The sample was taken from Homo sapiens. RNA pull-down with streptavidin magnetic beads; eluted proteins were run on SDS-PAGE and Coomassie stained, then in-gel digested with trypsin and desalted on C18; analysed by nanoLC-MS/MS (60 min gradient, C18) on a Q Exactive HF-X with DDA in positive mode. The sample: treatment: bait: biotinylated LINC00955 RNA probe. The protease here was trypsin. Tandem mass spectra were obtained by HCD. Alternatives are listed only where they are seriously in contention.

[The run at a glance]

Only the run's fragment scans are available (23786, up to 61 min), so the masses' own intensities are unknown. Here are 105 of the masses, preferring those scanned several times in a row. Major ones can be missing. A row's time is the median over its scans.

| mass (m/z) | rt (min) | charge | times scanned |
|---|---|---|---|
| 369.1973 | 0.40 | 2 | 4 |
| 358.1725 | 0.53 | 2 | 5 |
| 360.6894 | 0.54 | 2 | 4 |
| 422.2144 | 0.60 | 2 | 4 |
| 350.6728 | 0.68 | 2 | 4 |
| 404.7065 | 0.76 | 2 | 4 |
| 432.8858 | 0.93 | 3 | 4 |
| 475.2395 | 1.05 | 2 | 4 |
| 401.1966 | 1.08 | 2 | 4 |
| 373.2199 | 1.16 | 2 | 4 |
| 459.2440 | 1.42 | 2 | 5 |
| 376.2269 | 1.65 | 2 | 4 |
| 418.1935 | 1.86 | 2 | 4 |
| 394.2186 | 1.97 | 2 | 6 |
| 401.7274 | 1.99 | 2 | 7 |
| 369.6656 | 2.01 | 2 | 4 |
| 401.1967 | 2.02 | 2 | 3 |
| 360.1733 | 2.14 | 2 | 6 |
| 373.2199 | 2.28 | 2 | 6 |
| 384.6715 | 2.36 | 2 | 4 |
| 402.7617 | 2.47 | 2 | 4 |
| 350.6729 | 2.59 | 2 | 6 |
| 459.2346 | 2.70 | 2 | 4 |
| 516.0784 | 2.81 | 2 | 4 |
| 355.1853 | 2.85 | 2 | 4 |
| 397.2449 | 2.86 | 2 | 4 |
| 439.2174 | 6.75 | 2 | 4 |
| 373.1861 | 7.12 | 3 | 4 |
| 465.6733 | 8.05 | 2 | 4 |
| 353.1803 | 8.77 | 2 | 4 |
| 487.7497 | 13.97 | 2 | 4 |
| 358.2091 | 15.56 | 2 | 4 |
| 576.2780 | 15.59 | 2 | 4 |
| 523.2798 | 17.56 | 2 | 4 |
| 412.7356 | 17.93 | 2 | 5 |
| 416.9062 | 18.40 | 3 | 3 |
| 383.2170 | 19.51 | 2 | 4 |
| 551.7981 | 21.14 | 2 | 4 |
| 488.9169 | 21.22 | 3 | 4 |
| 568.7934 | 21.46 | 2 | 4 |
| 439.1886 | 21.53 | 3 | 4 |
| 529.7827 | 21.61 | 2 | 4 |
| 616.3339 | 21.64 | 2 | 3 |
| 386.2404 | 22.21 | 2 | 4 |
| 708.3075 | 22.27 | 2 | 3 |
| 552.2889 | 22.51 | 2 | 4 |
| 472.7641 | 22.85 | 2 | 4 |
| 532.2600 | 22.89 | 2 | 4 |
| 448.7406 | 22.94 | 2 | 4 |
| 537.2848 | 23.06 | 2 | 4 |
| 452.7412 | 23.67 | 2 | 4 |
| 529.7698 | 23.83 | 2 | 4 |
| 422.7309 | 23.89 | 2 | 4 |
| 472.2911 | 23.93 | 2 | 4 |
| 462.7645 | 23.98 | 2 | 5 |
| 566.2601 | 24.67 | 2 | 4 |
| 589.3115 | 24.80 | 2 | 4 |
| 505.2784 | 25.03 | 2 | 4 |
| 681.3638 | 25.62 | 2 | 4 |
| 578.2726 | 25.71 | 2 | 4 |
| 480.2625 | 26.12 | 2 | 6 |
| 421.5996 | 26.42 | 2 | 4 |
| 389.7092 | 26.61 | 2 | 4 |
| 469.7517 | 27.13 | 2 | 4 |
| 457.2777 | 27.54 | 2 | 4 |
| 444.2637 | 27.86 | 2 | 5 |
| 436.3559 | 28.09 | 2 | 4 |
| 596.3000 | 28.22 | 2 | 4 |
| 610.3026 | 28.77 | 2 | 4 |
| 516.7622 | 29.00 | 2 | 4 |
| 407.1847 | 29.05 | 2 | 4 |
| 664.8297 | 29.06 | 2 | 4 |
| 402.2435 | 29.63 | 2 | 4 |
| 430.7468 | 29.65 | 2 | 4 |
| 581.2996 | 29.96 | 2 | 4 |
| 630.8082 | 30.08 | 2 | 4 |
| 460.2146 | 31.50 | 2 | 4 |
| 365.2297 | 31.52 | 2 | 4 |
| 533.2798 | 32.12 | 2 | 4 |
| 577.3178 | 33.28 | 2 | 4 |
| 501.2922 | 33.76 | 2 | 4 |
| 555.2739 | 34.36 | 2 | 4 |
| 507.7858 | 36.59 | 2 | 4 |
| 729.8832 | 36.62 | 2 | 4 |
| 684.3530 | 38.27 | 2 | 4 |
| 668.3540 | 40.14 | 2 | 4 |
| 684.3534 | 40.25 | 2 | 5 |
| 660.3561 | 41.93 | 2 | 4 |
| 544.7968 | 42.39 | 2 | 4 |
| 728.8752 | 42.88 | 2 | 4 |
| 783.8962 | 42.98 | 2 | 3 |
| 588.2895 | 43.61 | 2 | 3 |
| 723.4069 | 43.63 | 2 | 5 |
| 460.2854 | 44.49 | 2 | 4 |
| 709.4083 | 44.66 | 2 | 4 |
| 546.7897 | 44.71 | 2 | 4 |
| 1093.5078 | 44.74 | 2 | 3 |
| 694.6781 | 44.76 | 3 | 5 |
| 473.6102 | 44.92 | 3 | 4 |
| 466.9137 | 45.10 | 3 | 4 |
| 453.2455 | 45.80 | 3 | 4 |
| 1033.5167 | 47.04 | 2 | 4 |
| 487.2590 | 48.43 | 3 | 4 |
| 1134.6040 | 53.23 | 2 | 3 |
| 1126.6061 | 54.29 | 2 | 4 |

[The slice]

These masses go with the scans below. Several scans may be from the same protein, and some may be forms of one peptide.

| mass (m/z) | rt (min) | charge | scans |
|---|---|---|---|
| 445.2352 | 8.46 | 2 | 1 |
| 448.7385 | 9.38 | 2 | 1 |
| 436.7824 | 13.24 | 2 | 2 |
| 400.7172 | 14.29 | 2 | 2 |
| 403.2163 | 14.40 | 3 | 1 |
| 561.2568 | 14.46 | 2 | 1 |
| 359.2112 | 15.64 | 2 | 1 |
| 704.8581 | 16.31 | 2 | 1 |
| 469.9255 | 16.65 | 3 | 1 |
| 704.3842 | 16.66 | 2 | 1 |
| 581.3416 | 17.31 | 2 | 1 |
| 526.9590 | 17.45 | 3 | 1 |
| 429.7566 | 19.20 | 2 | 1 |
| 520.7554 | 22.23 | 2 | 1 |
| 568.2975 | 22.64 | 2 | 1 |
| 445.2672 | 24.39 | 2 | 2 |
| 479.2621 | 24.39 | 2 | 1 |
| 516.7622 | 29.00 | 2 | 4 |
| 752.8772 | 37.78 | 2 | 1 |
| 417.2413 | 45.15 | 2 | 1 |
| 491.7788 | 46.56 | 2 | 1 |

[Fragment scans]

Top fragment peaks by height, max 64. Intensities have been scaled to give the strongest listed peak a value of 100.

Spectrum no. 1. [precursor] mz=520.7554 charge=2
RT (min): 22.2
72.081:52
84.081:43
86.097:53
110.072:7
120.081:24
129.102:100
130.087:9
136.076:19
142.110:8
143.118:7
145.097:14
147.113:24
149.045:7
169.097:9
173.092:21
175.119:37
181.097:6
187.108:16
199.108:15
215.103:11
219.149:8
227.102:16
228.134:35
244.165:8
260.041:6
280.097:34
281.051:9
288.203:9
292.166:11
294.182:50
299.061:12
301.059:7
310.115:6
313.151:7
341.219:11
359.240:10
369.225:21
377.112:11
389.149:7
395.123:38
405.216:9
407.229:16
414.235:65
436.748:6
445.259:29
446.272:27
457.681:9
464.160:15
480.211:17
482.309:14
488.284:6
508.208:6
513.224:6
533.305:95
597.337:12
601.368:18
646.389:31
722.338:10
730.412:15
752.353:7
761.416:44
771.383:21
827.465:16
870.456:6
Suggested sequence: C(+47.98)KDISSALR (90%)
Ions assigned:
  533.305 y5
  86.097 Imm-L/I
  761.416 y7
  84.081 Imm-K-NH3
  395.123 b3
  175.119 y1
  280.097 b2
  646.389 y6
  445.259 y8^2
  446.272 y4
  480.211 a4
  377.112 b3-H2O
  359.240 y3
  288.203 y2
  508.208 b4
  436.748 y8-NH3^2

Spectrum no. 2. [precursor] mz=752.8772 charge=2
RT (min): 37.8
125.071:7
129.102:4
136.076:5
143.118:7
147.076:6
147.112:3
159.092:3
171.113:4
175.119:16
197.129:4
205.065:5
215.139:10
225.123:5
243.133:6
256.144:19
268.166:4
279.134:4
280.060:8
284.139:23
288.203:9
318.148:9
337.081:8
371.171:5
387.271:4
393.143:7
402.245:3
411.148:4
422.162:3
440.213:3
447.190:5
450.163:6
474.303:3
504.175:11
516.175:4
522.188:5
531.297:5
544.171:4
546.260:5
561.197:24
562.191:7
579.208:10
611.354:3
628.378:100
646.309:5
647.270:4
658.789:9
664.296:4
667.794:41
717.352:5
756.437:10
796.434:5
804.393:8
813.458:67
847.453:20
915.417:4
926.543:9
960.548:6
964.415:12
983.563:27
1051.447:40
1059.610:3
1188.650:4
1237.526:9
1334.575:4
Suggested sequence: ELC(+47.98)QGLGQPGSVLR (90%)
Ions assigned:
  628.378 y6
  813.458 y8
  983.563 y10
  561.197 b5-H2O
  175.119 y1
  504.175 b4-H2O
  579.208 b5
  756.437 y7
  215.139 a2
  288.203 y2
  926.543 y9
  337.081 int(C(+47.98)QG)
  280.060 int(C(+47.98)Q)
  393.143 int(LC(+47.98)Q)
  143.118 int(GL-CO)
  450.163 int(LC(+47.98)QG)
  243.133 b2
  522.188 b4
  796.434 y8-NH3
  225.123 b2-H2O
  171.113 int(GL)
  387.271 y3
  611.354 y6-NH3
  474.303 y4

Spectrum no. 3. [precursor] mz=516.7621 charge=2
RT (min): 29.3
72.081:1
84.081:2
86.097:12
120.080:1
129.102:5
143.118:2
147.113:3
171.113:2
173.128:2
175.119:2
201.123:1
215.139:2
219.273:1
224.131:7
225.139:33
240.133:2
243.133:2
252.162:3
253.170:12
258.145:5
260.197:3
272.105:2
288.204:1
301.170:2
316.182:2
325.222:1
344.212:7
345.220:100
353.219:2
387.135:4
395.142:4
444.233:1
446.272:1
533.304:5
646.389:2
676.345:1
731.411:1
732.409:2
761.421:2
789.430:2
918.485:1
Suggested sequence: C(+39.99)KDISSALR (40%)
Ions assigned:
  86.097 Imm-L/I
  533.304 y5
  387.135 b3
  175.119 y1
  761.421 y7
  272.105 b2
  84.081 Imm-K-NH3
  646.389 y6
  446.272 y4
  288.204 y2

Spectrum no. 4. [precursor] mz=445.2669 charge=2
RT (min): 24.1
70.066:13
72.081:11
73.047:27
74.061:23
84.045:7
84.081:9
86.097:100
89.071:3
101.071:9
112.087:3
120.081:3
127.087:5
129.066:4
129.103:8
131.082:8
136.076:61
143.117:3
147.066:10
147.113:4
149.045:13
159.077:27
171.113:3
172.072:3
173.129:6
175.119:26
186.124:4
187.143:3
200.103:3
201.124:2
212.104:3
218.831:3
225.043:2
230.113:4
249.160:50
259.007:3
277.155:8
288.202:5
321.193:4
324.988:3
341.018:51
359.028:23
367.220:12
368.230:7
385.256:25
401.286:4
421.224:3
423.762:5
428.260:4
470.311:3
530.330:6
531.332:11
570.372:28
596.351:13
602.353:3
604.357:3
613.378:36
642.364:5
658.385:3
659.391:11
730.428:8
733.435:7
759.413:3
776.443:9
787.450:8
Suggested sequence: LYGK(+43.01)PIR (90%)
Ions assigned:
  86.097 Imm-L/I
  136.076 Imm-Y
  249.160 a2
  613.378 y5
  175.119 y1
  385.256 y3
  596.351 y5-NH3
  70.066 Imm-P
  776.443 y6
  277.155 b2
  368.230 y3-NH3
  288.202 y2
  112.087 Imm-R-NH3
  759.413 y6-NH3

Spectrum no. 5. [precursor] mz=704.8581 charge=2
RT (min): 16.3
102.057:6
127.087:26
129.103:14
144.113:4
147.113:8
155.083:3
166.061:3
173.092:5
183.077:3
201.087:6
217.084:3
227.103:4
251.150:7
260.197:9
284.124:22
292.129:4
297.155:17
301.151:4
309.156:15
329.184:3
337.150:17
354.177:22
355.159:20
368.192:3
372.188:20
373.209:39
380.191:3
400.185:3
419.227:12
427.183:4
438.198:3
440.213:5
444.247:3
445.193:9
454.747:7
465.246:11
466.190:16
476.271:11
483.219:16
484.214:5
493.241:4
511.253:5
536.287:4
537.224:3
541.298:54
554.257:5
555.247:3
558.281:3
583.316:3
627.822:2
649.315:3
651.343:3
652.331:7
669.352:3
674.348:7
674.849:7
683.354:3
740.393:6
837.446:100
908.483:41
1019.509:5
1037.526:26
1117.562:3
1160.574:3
Suggested sequence: EAK(+43.01)EAPAQPAPEK (90%)
Ions assigned:
  837.446 y8
  541.298 y5
  908.483 y9
  373.209 y3
  1037.526 y10
  354.177 b3-H2O
  355.159 b3-NH3
  372.188 b3
  297.155 int(PAQ)
  483.219 b4-H2O
  129.103 y1-H2O
  419.227 y8^2
  465.246 int(PAQPA)
  147.113 y1
  652.331 y6-NH3
  454.747 y9^2
  102.057 a1
  740.393 y7
  201.087 b2
  554.257 b5-H2O
  1019.509 y10-H2O
  173.092 a2
  227.103 int(PE)
  301.151 int(K(+43.01)E)
  183.077 b2-H2O
  651.343 y6-H2O
  368.192 int(APAQ)
  669.352 y6
  444.247 y4
  555.247 b5-NH3
  558.281 b11-H2O^2

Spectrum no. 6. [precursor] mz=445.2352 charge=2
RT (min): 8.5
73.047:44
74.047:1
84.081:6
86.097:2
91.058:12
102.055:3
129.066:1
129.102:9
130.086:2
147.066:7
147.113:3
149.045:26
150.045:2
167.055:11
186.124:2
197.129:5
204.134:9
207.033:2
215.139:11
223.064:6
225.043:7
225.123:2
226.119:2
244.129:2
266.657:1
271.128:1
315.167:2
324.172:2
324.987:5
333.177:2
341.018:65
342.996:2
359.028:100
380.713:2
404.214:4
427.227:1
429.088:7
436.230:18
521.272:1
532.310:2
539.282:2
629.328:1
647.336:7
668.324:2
Suggested sequence: EIDKAEGK (99%)
Ions assigned:
  436.230 p-H2O^2
  215.139 a2
  204.134 y2
  129.102 y1-H2O
  647.336 y6
  84.081 Imm-K-NH3
  404.214 y4
  147.113 y1
  102.055 a1
  86.097 Imm-L/I
  532.310 y5
  130.086 y1-NH3
  315.167 y3-H2O
  225.123 b2-H2O
  324.172 y6^2
  668.324 b6-H2O
  333.177 y3
  539.282 b5-H2O
  186.124 y2-H2O
  380.713 y7^2
  629.328 y6-H2O
  266.657 y5^2

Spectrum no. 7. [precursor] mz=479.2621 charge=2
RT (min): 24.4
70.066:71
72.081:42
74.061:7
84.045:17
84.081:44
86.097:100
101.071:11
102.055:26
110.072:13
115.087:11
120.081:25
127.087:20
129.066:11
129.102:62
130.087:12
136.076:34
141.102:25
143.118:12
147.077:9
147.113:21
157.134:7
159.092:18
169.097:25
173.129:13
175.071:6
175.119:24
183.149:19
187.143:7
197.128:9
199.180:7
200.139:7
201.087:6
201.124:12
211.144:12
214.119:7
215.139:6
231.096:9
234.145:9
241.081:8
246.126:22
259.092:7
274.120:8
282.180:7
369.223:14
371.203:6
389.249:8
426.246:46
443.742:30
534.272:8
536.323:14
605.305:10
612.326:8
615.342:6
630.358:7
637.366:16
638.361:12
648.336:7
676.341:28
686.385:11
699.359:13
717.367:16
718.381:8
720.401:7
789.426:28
Suggested sequence: APLASQGWK (99%)
Ions assigned:
  86.097 Imm-L/I
  70.066 Imm-P
  129.102 y1-H2O
  84.081 Imm-K-NH3
  443.742 y8^2
  676.341 y6
  789.426 y7
  141.102 a2
  169.097 b2
  147.113 y1
  159.092 Imm-W
  84.045 Imm-Q-NH3
  130.087 y1-NH3
  101.071 Imm-Q
  605.305 y5
  282.180 b3
Probable co-eluting peptide: EESWGPPR (2+, m/z 479.23): y1 175.119, b2 259.092, y3 369.223, y4 426.246, y5 612.326, y6 699.359

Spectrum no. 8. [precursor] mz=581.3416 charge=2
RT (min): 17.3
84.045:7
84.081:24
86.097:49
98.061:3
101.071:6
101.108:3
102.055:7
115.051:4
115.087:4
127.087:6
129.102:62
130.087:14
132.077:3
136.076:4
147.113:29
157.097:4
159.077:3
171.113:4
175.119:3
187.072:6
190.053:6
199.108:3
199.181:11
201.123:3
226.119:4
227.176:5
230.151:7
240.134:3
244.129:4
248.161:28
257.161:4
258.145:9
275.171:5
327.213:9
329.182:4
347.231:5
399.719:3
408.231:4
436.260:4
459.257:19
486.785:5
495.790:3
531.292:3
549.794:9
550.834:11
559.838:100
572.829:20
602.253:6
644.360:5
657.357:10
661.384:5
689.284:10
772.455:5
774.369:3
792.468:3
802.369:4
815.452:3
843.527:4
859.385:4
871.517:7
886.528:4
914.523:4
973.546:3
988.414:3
Suggested sequence: IGRPGYK(+43.01)VTK (90%)
Ions assigned:
  129.102 y1-H2O
  86.097 Imm-L/I
  147.113 y1
  248.161 y2
  84.081 Imm-K-NH3
  572.829 p-NH3^2
  130.087 y1-NH3
  327.213 b3
  230.151 y2-H2O
  644.360 b6
  347.231 y3
  171.113 b2
  886.528 a8
  408.231 b7^2
  914.523 b8
  136.076 Imm-Y
  815.452 b7
  399.719 b7-NH3^2
  101.108 Imm-K

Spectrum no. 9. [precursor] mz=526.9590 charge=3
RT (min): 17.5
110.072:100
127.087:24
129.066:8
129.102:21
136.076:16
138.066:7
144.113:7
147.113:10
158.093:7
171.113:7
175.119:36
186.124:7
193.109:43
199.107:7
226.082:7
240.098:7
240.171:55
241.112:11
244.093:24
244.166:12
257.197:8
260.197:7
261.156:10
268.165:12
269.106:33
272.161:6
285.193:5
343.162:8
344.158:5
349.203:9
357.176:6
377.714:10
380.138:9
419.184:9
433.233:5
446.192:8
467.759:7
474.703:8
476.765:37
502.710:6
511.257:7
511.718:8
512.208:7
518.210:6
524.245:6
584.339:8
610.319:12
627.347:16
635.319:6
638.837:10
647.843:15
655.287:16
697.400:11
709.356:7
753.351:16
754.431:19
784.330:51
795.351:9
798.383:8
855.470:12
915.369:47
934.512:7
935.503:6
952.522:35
Suggested sequence: K(+43.01)IENVPTGPNNKPK (90%)
Ions assigned:
  476.765 y9^2
  952.522 y9
  129.102 y1-H2O
  627.347 b5
  647.843 y12^2
  610.319 b5-NH3
  244.166 y2
  855.470 y8
  268.165 b2-NH3
  697.400 y6
  638.837 y12-H2O^2
  377.714 y7^2
  147.113 y1
  349.203 y6^2
  343.162 int(ENV)
  257.197 a2
  144.113 a1
  467.759 y9-H2O^2
  511.257 b4-NH3
  199.107 b3-NH3^2
  934.512 y9-H2O
  935.503 y9-NH3
  357.176 int(IEN)
  285.193 b2

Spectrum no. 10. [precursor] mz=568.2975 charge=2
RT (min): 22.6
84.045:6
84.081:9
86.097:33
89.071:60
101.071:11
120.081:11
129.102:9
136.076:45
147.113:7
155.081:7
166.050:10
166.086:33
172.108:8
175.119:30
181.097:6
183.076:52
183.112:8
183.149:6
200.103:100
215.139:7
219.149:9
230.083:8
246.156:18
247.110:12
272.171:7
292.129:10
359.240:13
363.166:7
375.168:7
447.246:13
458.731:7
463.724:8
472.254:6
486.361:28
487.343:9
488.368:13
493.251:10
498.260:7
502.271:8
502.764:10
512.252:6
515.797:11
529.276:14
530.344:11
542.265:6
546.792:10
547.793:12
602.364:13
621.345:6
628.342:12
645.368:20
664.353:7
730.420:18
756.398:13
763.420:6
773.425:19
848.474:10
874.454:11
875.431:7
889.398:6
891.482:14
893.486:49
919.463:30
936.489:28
Suggested sequence: AQYQDK(+43.01)LAR (90%)
Ions assigned:
  200.103 b2
  183.076 b2-NH3
  136.076 Imm-Y
  86.097 Imm-L/I
  919.463 y7-NH3
  175.119 y1
  936.489 y7
  645.368 y5
  773.425 y6
  246.156 y2
  756.398 y6-NH3
  359.240 y3
  628.342 y5-NH3
  101.071 Imm-Q
  530.344 y4
  292.129 int(QY)
  172.108 a2
  363.166 b3
  84.045 Imm-Q-NH3

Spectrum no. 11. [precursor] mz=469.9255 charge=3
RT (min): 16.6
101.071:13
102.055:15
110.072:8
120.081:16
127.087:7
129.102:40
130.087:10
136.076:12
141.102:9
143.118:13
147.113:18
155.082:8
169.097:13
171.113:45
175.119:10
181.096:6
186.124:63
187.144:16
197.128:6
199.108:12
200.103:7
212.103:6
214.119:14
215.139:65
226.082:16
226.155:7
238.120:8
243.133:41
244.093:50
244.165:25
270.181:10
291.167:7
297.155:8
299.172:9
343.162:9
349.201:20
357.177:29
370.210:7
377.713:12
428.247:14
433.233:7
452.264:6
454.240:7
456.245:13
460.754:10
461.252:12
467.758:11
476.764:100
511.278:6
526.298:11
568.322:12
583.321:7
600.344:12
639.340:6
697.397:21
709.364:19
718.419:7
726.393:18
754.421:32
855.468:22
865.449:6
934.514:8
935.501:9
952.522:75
Against scan 9, the neutral mass is about 171.10 Da lighter. Shared peaks include scan 9's y1, y2, y6, y6^2, y7^2, y8, y9 and y9^2. Moved by the same mass: scan 9's b5 to 456.245 (b4 here).
Suggested sequence: IENVPTGPNNKPK (99%)
Ions assigned:
  476.764 y9^2
  952.522 y9
  215.139 a2
  186.124 int(NV-CO)
  244.093 int(EN)
  171.113 int(PT-CO)
  243.133 b2
  129.102 y1-H2O
  754.421 y7
  357.177 b3
  244.165 y2
  855.468 y8
  697.397 y6
  349.201 y6^2
  147.113 y1
  226.082 int(EN-H2O)
  102.055 Imm-E
  214.119 int(NV)
  428.247 a4
  456.245 b4
  377.713 y7^2
  199.108 int(PT)
  600.344 y5
  467.758 y9-H2O^2
  526.298 y10^2
  130.087 y1-NH3
  935.501 y9-NH3
  343.162 int(ENV)
  155.082 int(GP)
  934.514 y9-H2O
  127.087 int(GP-CO)
  226.155 y2-H2O
  454.240 int(PNNK)
  583.321 y11^2
  212.103 int(PN)
  197.128 int(VP)
  181.096 int(PT-H2O)

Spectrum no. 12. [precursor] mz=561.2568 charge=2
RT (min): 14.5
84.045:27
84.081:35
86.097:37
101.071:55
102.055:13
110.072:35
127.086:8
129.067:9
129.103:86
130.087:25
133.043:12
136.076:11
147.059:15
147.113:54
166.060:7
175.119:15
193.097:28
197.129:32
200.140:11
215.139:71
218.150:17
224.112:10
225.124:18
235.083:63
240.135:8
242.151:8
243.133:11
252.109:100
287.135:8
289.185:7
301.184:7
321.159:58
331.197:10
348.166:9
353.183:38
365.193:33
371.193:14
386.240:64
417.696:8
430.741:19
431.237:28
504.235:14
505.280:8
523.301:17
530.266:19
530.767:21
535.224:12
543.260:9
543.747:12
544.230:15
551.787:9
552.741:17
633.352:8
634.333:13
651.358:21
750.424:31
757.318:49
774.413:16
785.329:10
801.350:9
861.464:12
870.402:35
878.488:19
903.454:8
Suggested sequence: NHLGSYEC(+71.04)K (75%)
Ions assigned:
  252.109 b2
  129.103 y1-H2O
  235.083 b2-NH3
  321.159 y2
  147.113 y1
  757.318 y6
  86.097 Imm-L/I
  84.081 Imm-K-NH3
  870.402 y7
  110.072 Imm-H
  365.193 b3
  84.045 Imm-E-H2O
  130.087 y1-NH3
  552.741 p-NH3^2
  504.235 y8^2
  102.055 Imm-E
  136.076 Imm-Y
  224.112 a2
  801.350 b7
  348.166 b3-NH3

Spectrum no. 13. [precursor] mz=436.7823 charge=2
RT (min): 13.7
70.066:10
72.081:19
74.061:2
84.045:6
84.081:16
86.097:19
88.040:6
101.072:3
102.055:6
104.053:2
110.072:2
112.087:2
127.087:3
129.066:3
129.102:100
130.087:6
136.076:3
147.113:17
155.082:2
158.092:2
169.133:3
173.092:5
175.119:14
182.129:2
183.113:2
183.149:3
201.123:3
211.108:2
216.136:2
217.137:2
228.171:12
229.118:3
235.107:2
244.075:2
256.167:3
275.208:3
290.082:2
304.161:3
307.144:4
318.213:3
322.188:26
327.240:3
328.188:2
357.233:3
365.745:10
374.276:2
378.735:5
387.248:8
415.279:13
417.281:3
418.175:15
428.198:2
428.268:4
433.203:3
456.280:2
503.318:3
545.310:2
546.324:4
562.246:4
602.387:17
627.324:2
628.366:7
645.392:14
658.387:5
Suggested sequence: VKVEVK(+43.01)K (85%)
Ions assigned:
  129.102 y1-H2O
  72.081 Imm-V
  147.113 y1
  84.081 Imm-K-NH3
  645.392 y5
  228.171 b2
  387.248 y6^2
  628.366 y5-NH3
  84.045 Imm-E-H2O
  102.055 Imm-E
  130.087 y1-NH3
  378.735 y6-NH3^2
  546.324 y4
  428.268 p-NH3^2
  417.281 y3
  327.240 b3
  318.213 y2
  328.188 int(VEV)
  456.280 b4

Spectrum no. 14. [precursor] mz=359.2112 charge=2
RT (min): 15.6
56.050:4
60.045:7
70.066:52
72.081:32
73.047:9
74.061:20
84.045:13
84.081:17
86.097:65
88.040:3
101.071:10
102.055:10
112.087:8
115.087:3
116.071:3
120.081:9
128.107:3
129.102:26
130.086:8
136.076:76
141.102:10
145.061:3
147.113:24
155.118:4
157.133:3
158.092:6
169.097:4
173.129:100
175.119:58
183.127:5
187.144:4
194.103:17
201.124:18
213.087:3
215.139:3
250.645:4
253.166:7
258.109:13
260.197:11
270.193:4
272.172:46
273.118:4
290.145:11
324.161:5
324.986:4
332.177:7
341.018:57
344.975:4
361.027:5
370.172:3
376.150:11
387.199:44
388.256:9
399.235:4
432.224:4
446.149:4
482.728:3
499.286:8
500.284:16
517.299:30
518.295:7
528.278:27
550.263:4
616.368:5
Suggested sequence: TVEGALK (99%)
Ions assigned:
  173.129 a2
  86.097 Imm-L/I
  72.081 Imm-V
  517.299 y5
  129.102 y1-H2O
  147.113 y1
  74.061 a1
  201.124 b2
  84.081 Imm-K-NH3
  258.109 int(EGA)
  84.045 Imm-E-H2O
  260.197 y2
  102.055 Imm-E
  388.256 y4
  499.286 y5-H2O
  130.086 y1-NH3
  616.368 y6

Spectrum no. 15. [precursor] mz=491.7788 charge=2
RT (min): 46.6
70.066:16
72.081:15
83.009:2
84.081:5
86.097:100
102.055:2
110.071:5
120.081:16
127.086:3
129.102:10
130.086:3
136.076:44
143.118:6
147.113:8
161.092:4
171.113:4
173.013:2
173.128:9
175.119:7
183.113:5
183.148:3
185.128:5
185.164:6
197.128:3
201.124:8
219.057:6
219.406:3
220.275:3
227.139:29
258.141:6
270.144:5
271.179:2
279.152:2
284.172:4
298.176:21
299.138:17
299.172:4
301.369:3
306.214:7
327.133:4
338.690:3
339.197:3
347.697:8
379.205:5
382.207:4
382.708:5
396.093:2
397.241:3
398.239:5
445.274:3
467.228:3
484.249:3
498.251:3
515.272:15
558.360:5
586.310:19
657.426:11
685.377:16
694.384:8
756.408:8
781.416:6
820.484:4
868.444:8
Suggested sequence: (+42.01)-ALAVAPWGR (99%)
Ions assigned:
  86.097 Imm-L/I
  227.139 b2
  298.176 b3
  586.310 y5
  685.377 y6
  70.066 Imm-P
  515.272 y4
  72.081 Imm-V
  756.408 y7
  175.119 y1
  258.141 y4^2
  143.118 int(AV-CO)
  185.128 int(LA)
  171.113 int(AV)
  397.241 b4

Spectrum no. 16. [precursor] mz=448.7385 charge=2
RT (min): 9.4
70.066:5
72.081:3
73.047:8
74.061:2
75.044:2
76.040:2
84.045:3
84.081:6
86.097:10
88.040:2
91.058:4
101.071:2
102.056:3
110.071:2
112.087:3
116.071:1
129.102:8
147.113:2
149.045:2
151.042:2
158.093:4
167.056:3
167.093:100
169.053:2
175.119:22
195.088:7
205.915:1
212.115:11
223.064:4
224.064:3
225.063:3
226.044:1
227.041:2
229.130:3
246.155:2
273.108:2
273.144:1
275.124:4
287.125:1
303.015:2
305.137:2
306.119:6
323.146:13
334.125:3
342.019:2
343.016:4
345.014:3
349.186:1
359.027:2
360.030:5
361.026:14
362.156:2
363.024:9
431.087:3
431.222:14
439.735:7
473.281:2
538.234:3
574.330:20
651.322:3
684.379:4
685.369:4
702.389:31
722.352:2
Suggested sequence: H(+57.02)QTNLAR (80%); alternatively (+57.02)-HQTNLAR (10%)
The peaks do not settle the modification site.
Ions assigned (best match):
  167.093 a1
  702.389 y6
  175.119 y1
  574.330 y5
  323.146 b2
  86.097 Imm-L/I
  439.735 p-H2O^2
  306.119 b2-NH3
  685.369 y6-NH3
  158.093 y1-NH3
  684.379 y6-H2O
  112.087 Imm-R-NH3
  229.130 y2-NH3
  538.234 b4
  651.322 b5
  84.045 Imm-Q-NH3
  305.137 b2-H2O
  473.281 y4
  74.061 Imm-T
  722.352 b6
  101.071 Imm-Q
  110.071 Imm-H
  246.155 y2

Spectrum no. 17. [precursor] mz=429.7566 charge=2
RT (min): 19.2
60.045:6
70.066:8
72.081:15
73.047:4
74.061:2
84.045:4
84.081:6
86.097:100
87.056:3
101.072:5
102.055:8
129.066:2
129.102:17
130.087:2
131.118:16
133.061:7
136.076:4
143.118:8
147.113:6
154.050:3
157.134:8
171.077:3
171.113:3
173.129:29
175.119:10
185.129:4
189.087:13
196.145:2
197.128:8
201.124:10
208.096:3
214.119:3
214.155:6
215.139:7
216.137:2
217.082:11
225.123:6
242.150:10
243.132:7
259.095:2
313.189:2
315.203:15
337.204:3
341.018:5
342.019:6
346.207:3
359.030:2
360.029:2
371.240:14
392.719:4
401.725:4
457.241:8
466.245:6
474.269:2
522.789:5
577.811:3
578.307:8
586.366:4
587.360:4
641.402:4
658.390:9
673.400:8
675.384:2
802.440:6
Suggested sequence: SLALQAQK (98%)
Ions assigned:
  86.097 Imm-L/I
  173.129 a2
  129.102 y1-H2O
  201.124 b2
  658.390 y6
  457.241 y4-NH3
  147.113 y1
  84.081 Imm-K-NH3
  60.045 a1
  101.072 Imm-Q
  84.045 Imm-Q-NH3
  587.360 y5
  346.207 y3
  313.189 int(ALQ)
  130.087 y1-NH3
  474.269 y4
Probable co-eluting peptide: LQIEESSKPVR (3+, m/z 429.24): y1 175.119, b2 242.150, y3 371.240, y5 586.366, y6 673.400, y7 802.440

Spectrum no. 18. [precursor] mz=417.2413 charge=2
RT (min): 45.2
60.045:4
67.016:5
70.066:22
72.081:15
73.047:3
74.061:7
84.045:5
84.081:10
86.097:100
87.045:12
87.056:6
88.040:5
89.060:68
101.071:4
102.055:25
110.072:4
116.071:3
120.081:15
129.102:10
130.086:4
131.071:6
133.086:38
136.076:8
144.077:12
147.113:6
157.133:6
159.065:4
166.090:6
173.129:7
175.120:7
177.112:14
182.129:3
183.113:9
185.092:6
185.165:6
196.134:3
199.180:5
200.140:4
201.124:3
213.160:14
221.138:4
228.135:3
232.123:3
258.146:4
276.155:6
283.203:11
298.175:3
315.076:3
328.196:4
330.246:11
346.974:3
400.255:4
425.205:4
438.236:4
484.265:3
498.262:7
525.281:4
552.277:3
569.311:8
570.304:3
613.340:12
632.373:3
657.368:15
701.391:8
Suggested sequence: none found

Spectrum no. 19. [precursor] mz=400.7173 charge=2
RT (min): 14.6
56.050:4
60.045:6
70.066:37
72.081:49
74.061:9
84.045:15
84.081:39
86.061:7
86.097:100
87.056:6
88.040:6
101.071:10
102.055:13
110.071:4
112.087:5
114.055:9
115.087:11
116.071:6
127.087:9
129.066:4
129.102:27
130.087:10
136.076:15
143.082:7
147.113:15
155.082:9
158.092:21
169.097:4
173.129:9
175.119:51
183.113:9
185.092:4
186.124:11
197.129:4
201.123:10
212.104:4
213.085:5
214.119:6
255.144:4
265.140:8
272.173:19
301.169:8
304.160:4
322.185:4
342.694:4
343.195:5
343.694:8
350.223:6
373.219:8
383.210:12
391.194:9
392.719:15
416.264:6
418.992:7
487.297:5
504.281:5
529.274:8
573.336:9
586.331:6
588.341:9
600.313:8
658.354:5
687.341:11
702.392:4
Suggested sequence: AAGPISER (99%)
Ions assigned:
  86.097 Imm-L/I
  175.119 y1
  70.066 Imm-P
  158.092 y1-NH3
  84.045 Imm-E-H2O
  102.055 Imm-E
  115.087 a2
  391.194 y3
  301.169 y5^2
  143.082 b2
  60.045 Imm-S
  112.087 Imm-R-NH3
  658.354 y6
  504.281 y4
  304.160 y2

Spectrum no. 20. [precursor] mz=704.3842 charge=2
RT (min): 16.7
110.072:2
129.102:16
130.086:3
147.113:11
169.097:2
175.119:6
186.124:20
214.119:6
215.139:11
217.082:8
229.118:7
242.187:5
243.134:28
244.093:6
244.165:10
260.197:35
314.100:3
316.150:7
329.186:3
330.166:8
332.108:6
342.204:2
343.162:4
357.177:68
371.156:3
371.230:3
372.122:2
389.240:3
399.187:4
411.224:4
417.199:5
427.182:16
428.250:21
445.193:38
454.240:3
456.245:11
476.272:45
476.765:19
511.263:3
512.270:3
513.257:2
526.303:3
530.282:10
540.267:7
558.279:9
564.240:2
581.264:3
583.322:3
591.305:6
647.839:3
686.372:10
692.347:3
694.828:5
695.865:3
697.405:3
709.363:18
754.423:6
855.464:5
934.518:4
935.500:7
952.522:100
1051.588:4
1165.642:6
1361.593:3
The same neutral mass as scan 11, in a different charge state and at about the same time. Recurring here: that scan's y2, y6, y7, y8, y9, y9^2, y10^2 and y11^2.
Suggested sequence: IENVPTGPNNKPK (99%)
Ions assigned:
  952.522 y9
  357.177 b3
  243.134 b2
  428.250 a4
  186.124 int(NV-CO)
  476.765 y9^2
  129.102 y1-H2O
  147.113 y1
  456.245 b4
  215.139 a2
  244.165 y2
  935.500 y9-NH3
  754.423 y7
  244.093 int(EN)
  1165.642 y11
  214.119 int(NV)
  855.464 y8
  343.162 int(ENV)
  934.518 y9-H2O
  1051.588 y10
  130.086 y1-NH3
  647.839 y12^2
  526.303 y10^2
  454.240 int(PNNK)
  697.405 y6
  581.264 int(PTGPNN)
  695.865 p-NH3^2
  329.186 a3
  583.322 y11^2

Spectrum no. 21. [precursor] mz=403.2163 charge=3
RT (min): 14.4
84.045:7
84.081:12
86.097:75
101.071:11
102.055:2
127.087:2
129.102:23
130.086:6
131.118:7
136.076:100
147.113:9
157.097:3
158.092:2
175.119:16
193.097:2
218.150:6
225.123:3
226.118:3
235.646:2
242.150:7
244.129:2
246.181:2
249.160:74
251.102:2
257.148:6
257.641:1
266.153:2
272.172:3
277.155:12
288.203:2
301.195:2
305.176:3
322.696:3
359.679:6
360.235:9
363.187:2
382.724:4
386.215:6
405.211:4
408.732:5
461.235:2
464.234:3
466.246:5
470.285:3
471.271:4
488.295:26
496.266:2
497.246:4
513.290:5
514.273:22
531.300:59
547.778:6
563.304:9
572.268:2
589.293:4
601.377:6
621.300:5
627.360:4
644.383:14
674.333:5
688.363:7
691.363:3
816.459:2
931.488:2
Suggested sequence: IYDKVQNEAK (99%)
Ions assigned:
  136.076 Imm-Y
  86.097 Imm-L/I
  249.160 a2
  129.102 y1-H2O
  84.081 Imm-K-NH3
  277.155 b2
  101.071 Imm-Q
  147.113 y1
  688.363 y6
  84.045 Imm-E-H2O
  547.778 y9^2
  218.150 y2
  130.086 y1-NH3
  408.732 y7^2
  466.246 y8^2
  589.293 y5
  461.235 y4
  102.055 Imm-E
  244.129 int(DK)
  572.268 y5-NH3
  816.459 y7
  931.488 y8

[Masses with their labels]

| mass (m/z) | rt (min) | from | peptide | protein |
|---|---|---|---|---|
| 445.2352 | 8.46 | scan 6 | EIDKAEGK | SF3A2 |
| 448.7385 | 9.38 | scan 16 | H(+57.02)QTNLAR (site uncertain) | SF3A2 |
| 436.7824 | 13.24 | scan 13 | VKVEVK(+43.01)K | SF3A2 |
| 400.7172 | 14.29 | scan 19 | AAGPISER | SF3B4 |
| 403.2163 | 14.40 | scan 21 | IYDKVQNEAK | ACSL5 |
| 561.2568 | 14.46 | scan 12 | NHLGSYEC(+71.04)K (uncertain) | SF3A2, if the peptide is right |
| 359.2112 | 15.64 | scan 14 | TVEGALK | IMMT |
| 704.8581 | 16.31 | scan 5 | EAK(+43.01)EAPAQPAPEK | SF3A2 |
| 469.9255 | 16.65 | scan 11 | IENVPTGPNNKPK | PPIH |
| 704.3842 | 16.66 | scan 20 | IENVPTGPNNKPK | PPIH |
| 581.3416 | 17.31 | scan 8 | IGRPGYK(+43.01)VTK | SF3A2 |
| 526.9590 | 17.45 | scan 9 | K(+43.01)IENVPTGPNNKPK | PPIH |
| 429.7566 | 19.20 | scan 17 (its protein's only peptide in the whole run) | SLALQAQK | TNFAIP8L1 (or a close relative) (rests on one peptide) |
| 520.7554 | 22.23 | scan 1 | C(+47.98)KDISSALR | RNH1 |
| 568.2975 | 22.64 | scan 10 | AQYQDK(+43.01)LAR | ATAD3A (or a close relative) |
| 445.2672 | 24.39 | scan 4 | LYGK(+43.01)PIR | SF3B4 |
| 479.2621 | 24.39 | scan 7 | APLASQGWK | DDX28 |
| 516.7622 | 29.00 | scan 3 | C(+39.99)KDISSALR (only a guess) | RNH1, if the peptide is right |
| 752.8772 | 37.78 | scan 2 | ELC(+47.98)QGLGQPGSVLR | RNH1 |
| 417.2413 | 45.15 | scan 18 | unassigned | - |
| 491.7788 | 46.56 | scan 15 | (+42.01)-ALAVAPWGR | CBLC |

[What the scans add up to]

- Scans 1 and 2: 2 peptides of Ribonuclease inhibitor (RNH1, P13489). These scans cover residues 45-53 and 360-373 of its 461 residues. Scan 3 may belong here too.
- Scans 4 and 19: 2 peptides of Splicing factor 3B subunit 4 (SF3B4, Q15427). These scans cover residues 2-9 and 79-85 of its 424 residues.
- Scans 5, 6, 8, 13 and 16: 5 peptides of Splicing factor 3A subunit 2 (SF3A2, Q15428). These scans cover residues 78-84, 89-108, 112-121 and 187-194 of its 464 residues. Scan 12 may belong here too.
- Scans 9, 11 and 20: 2 peptides of Peptidyl-prolyl cis-trans isomerase H (PPIH, O43447). These scans cover residues 153-166 of its 177 residues.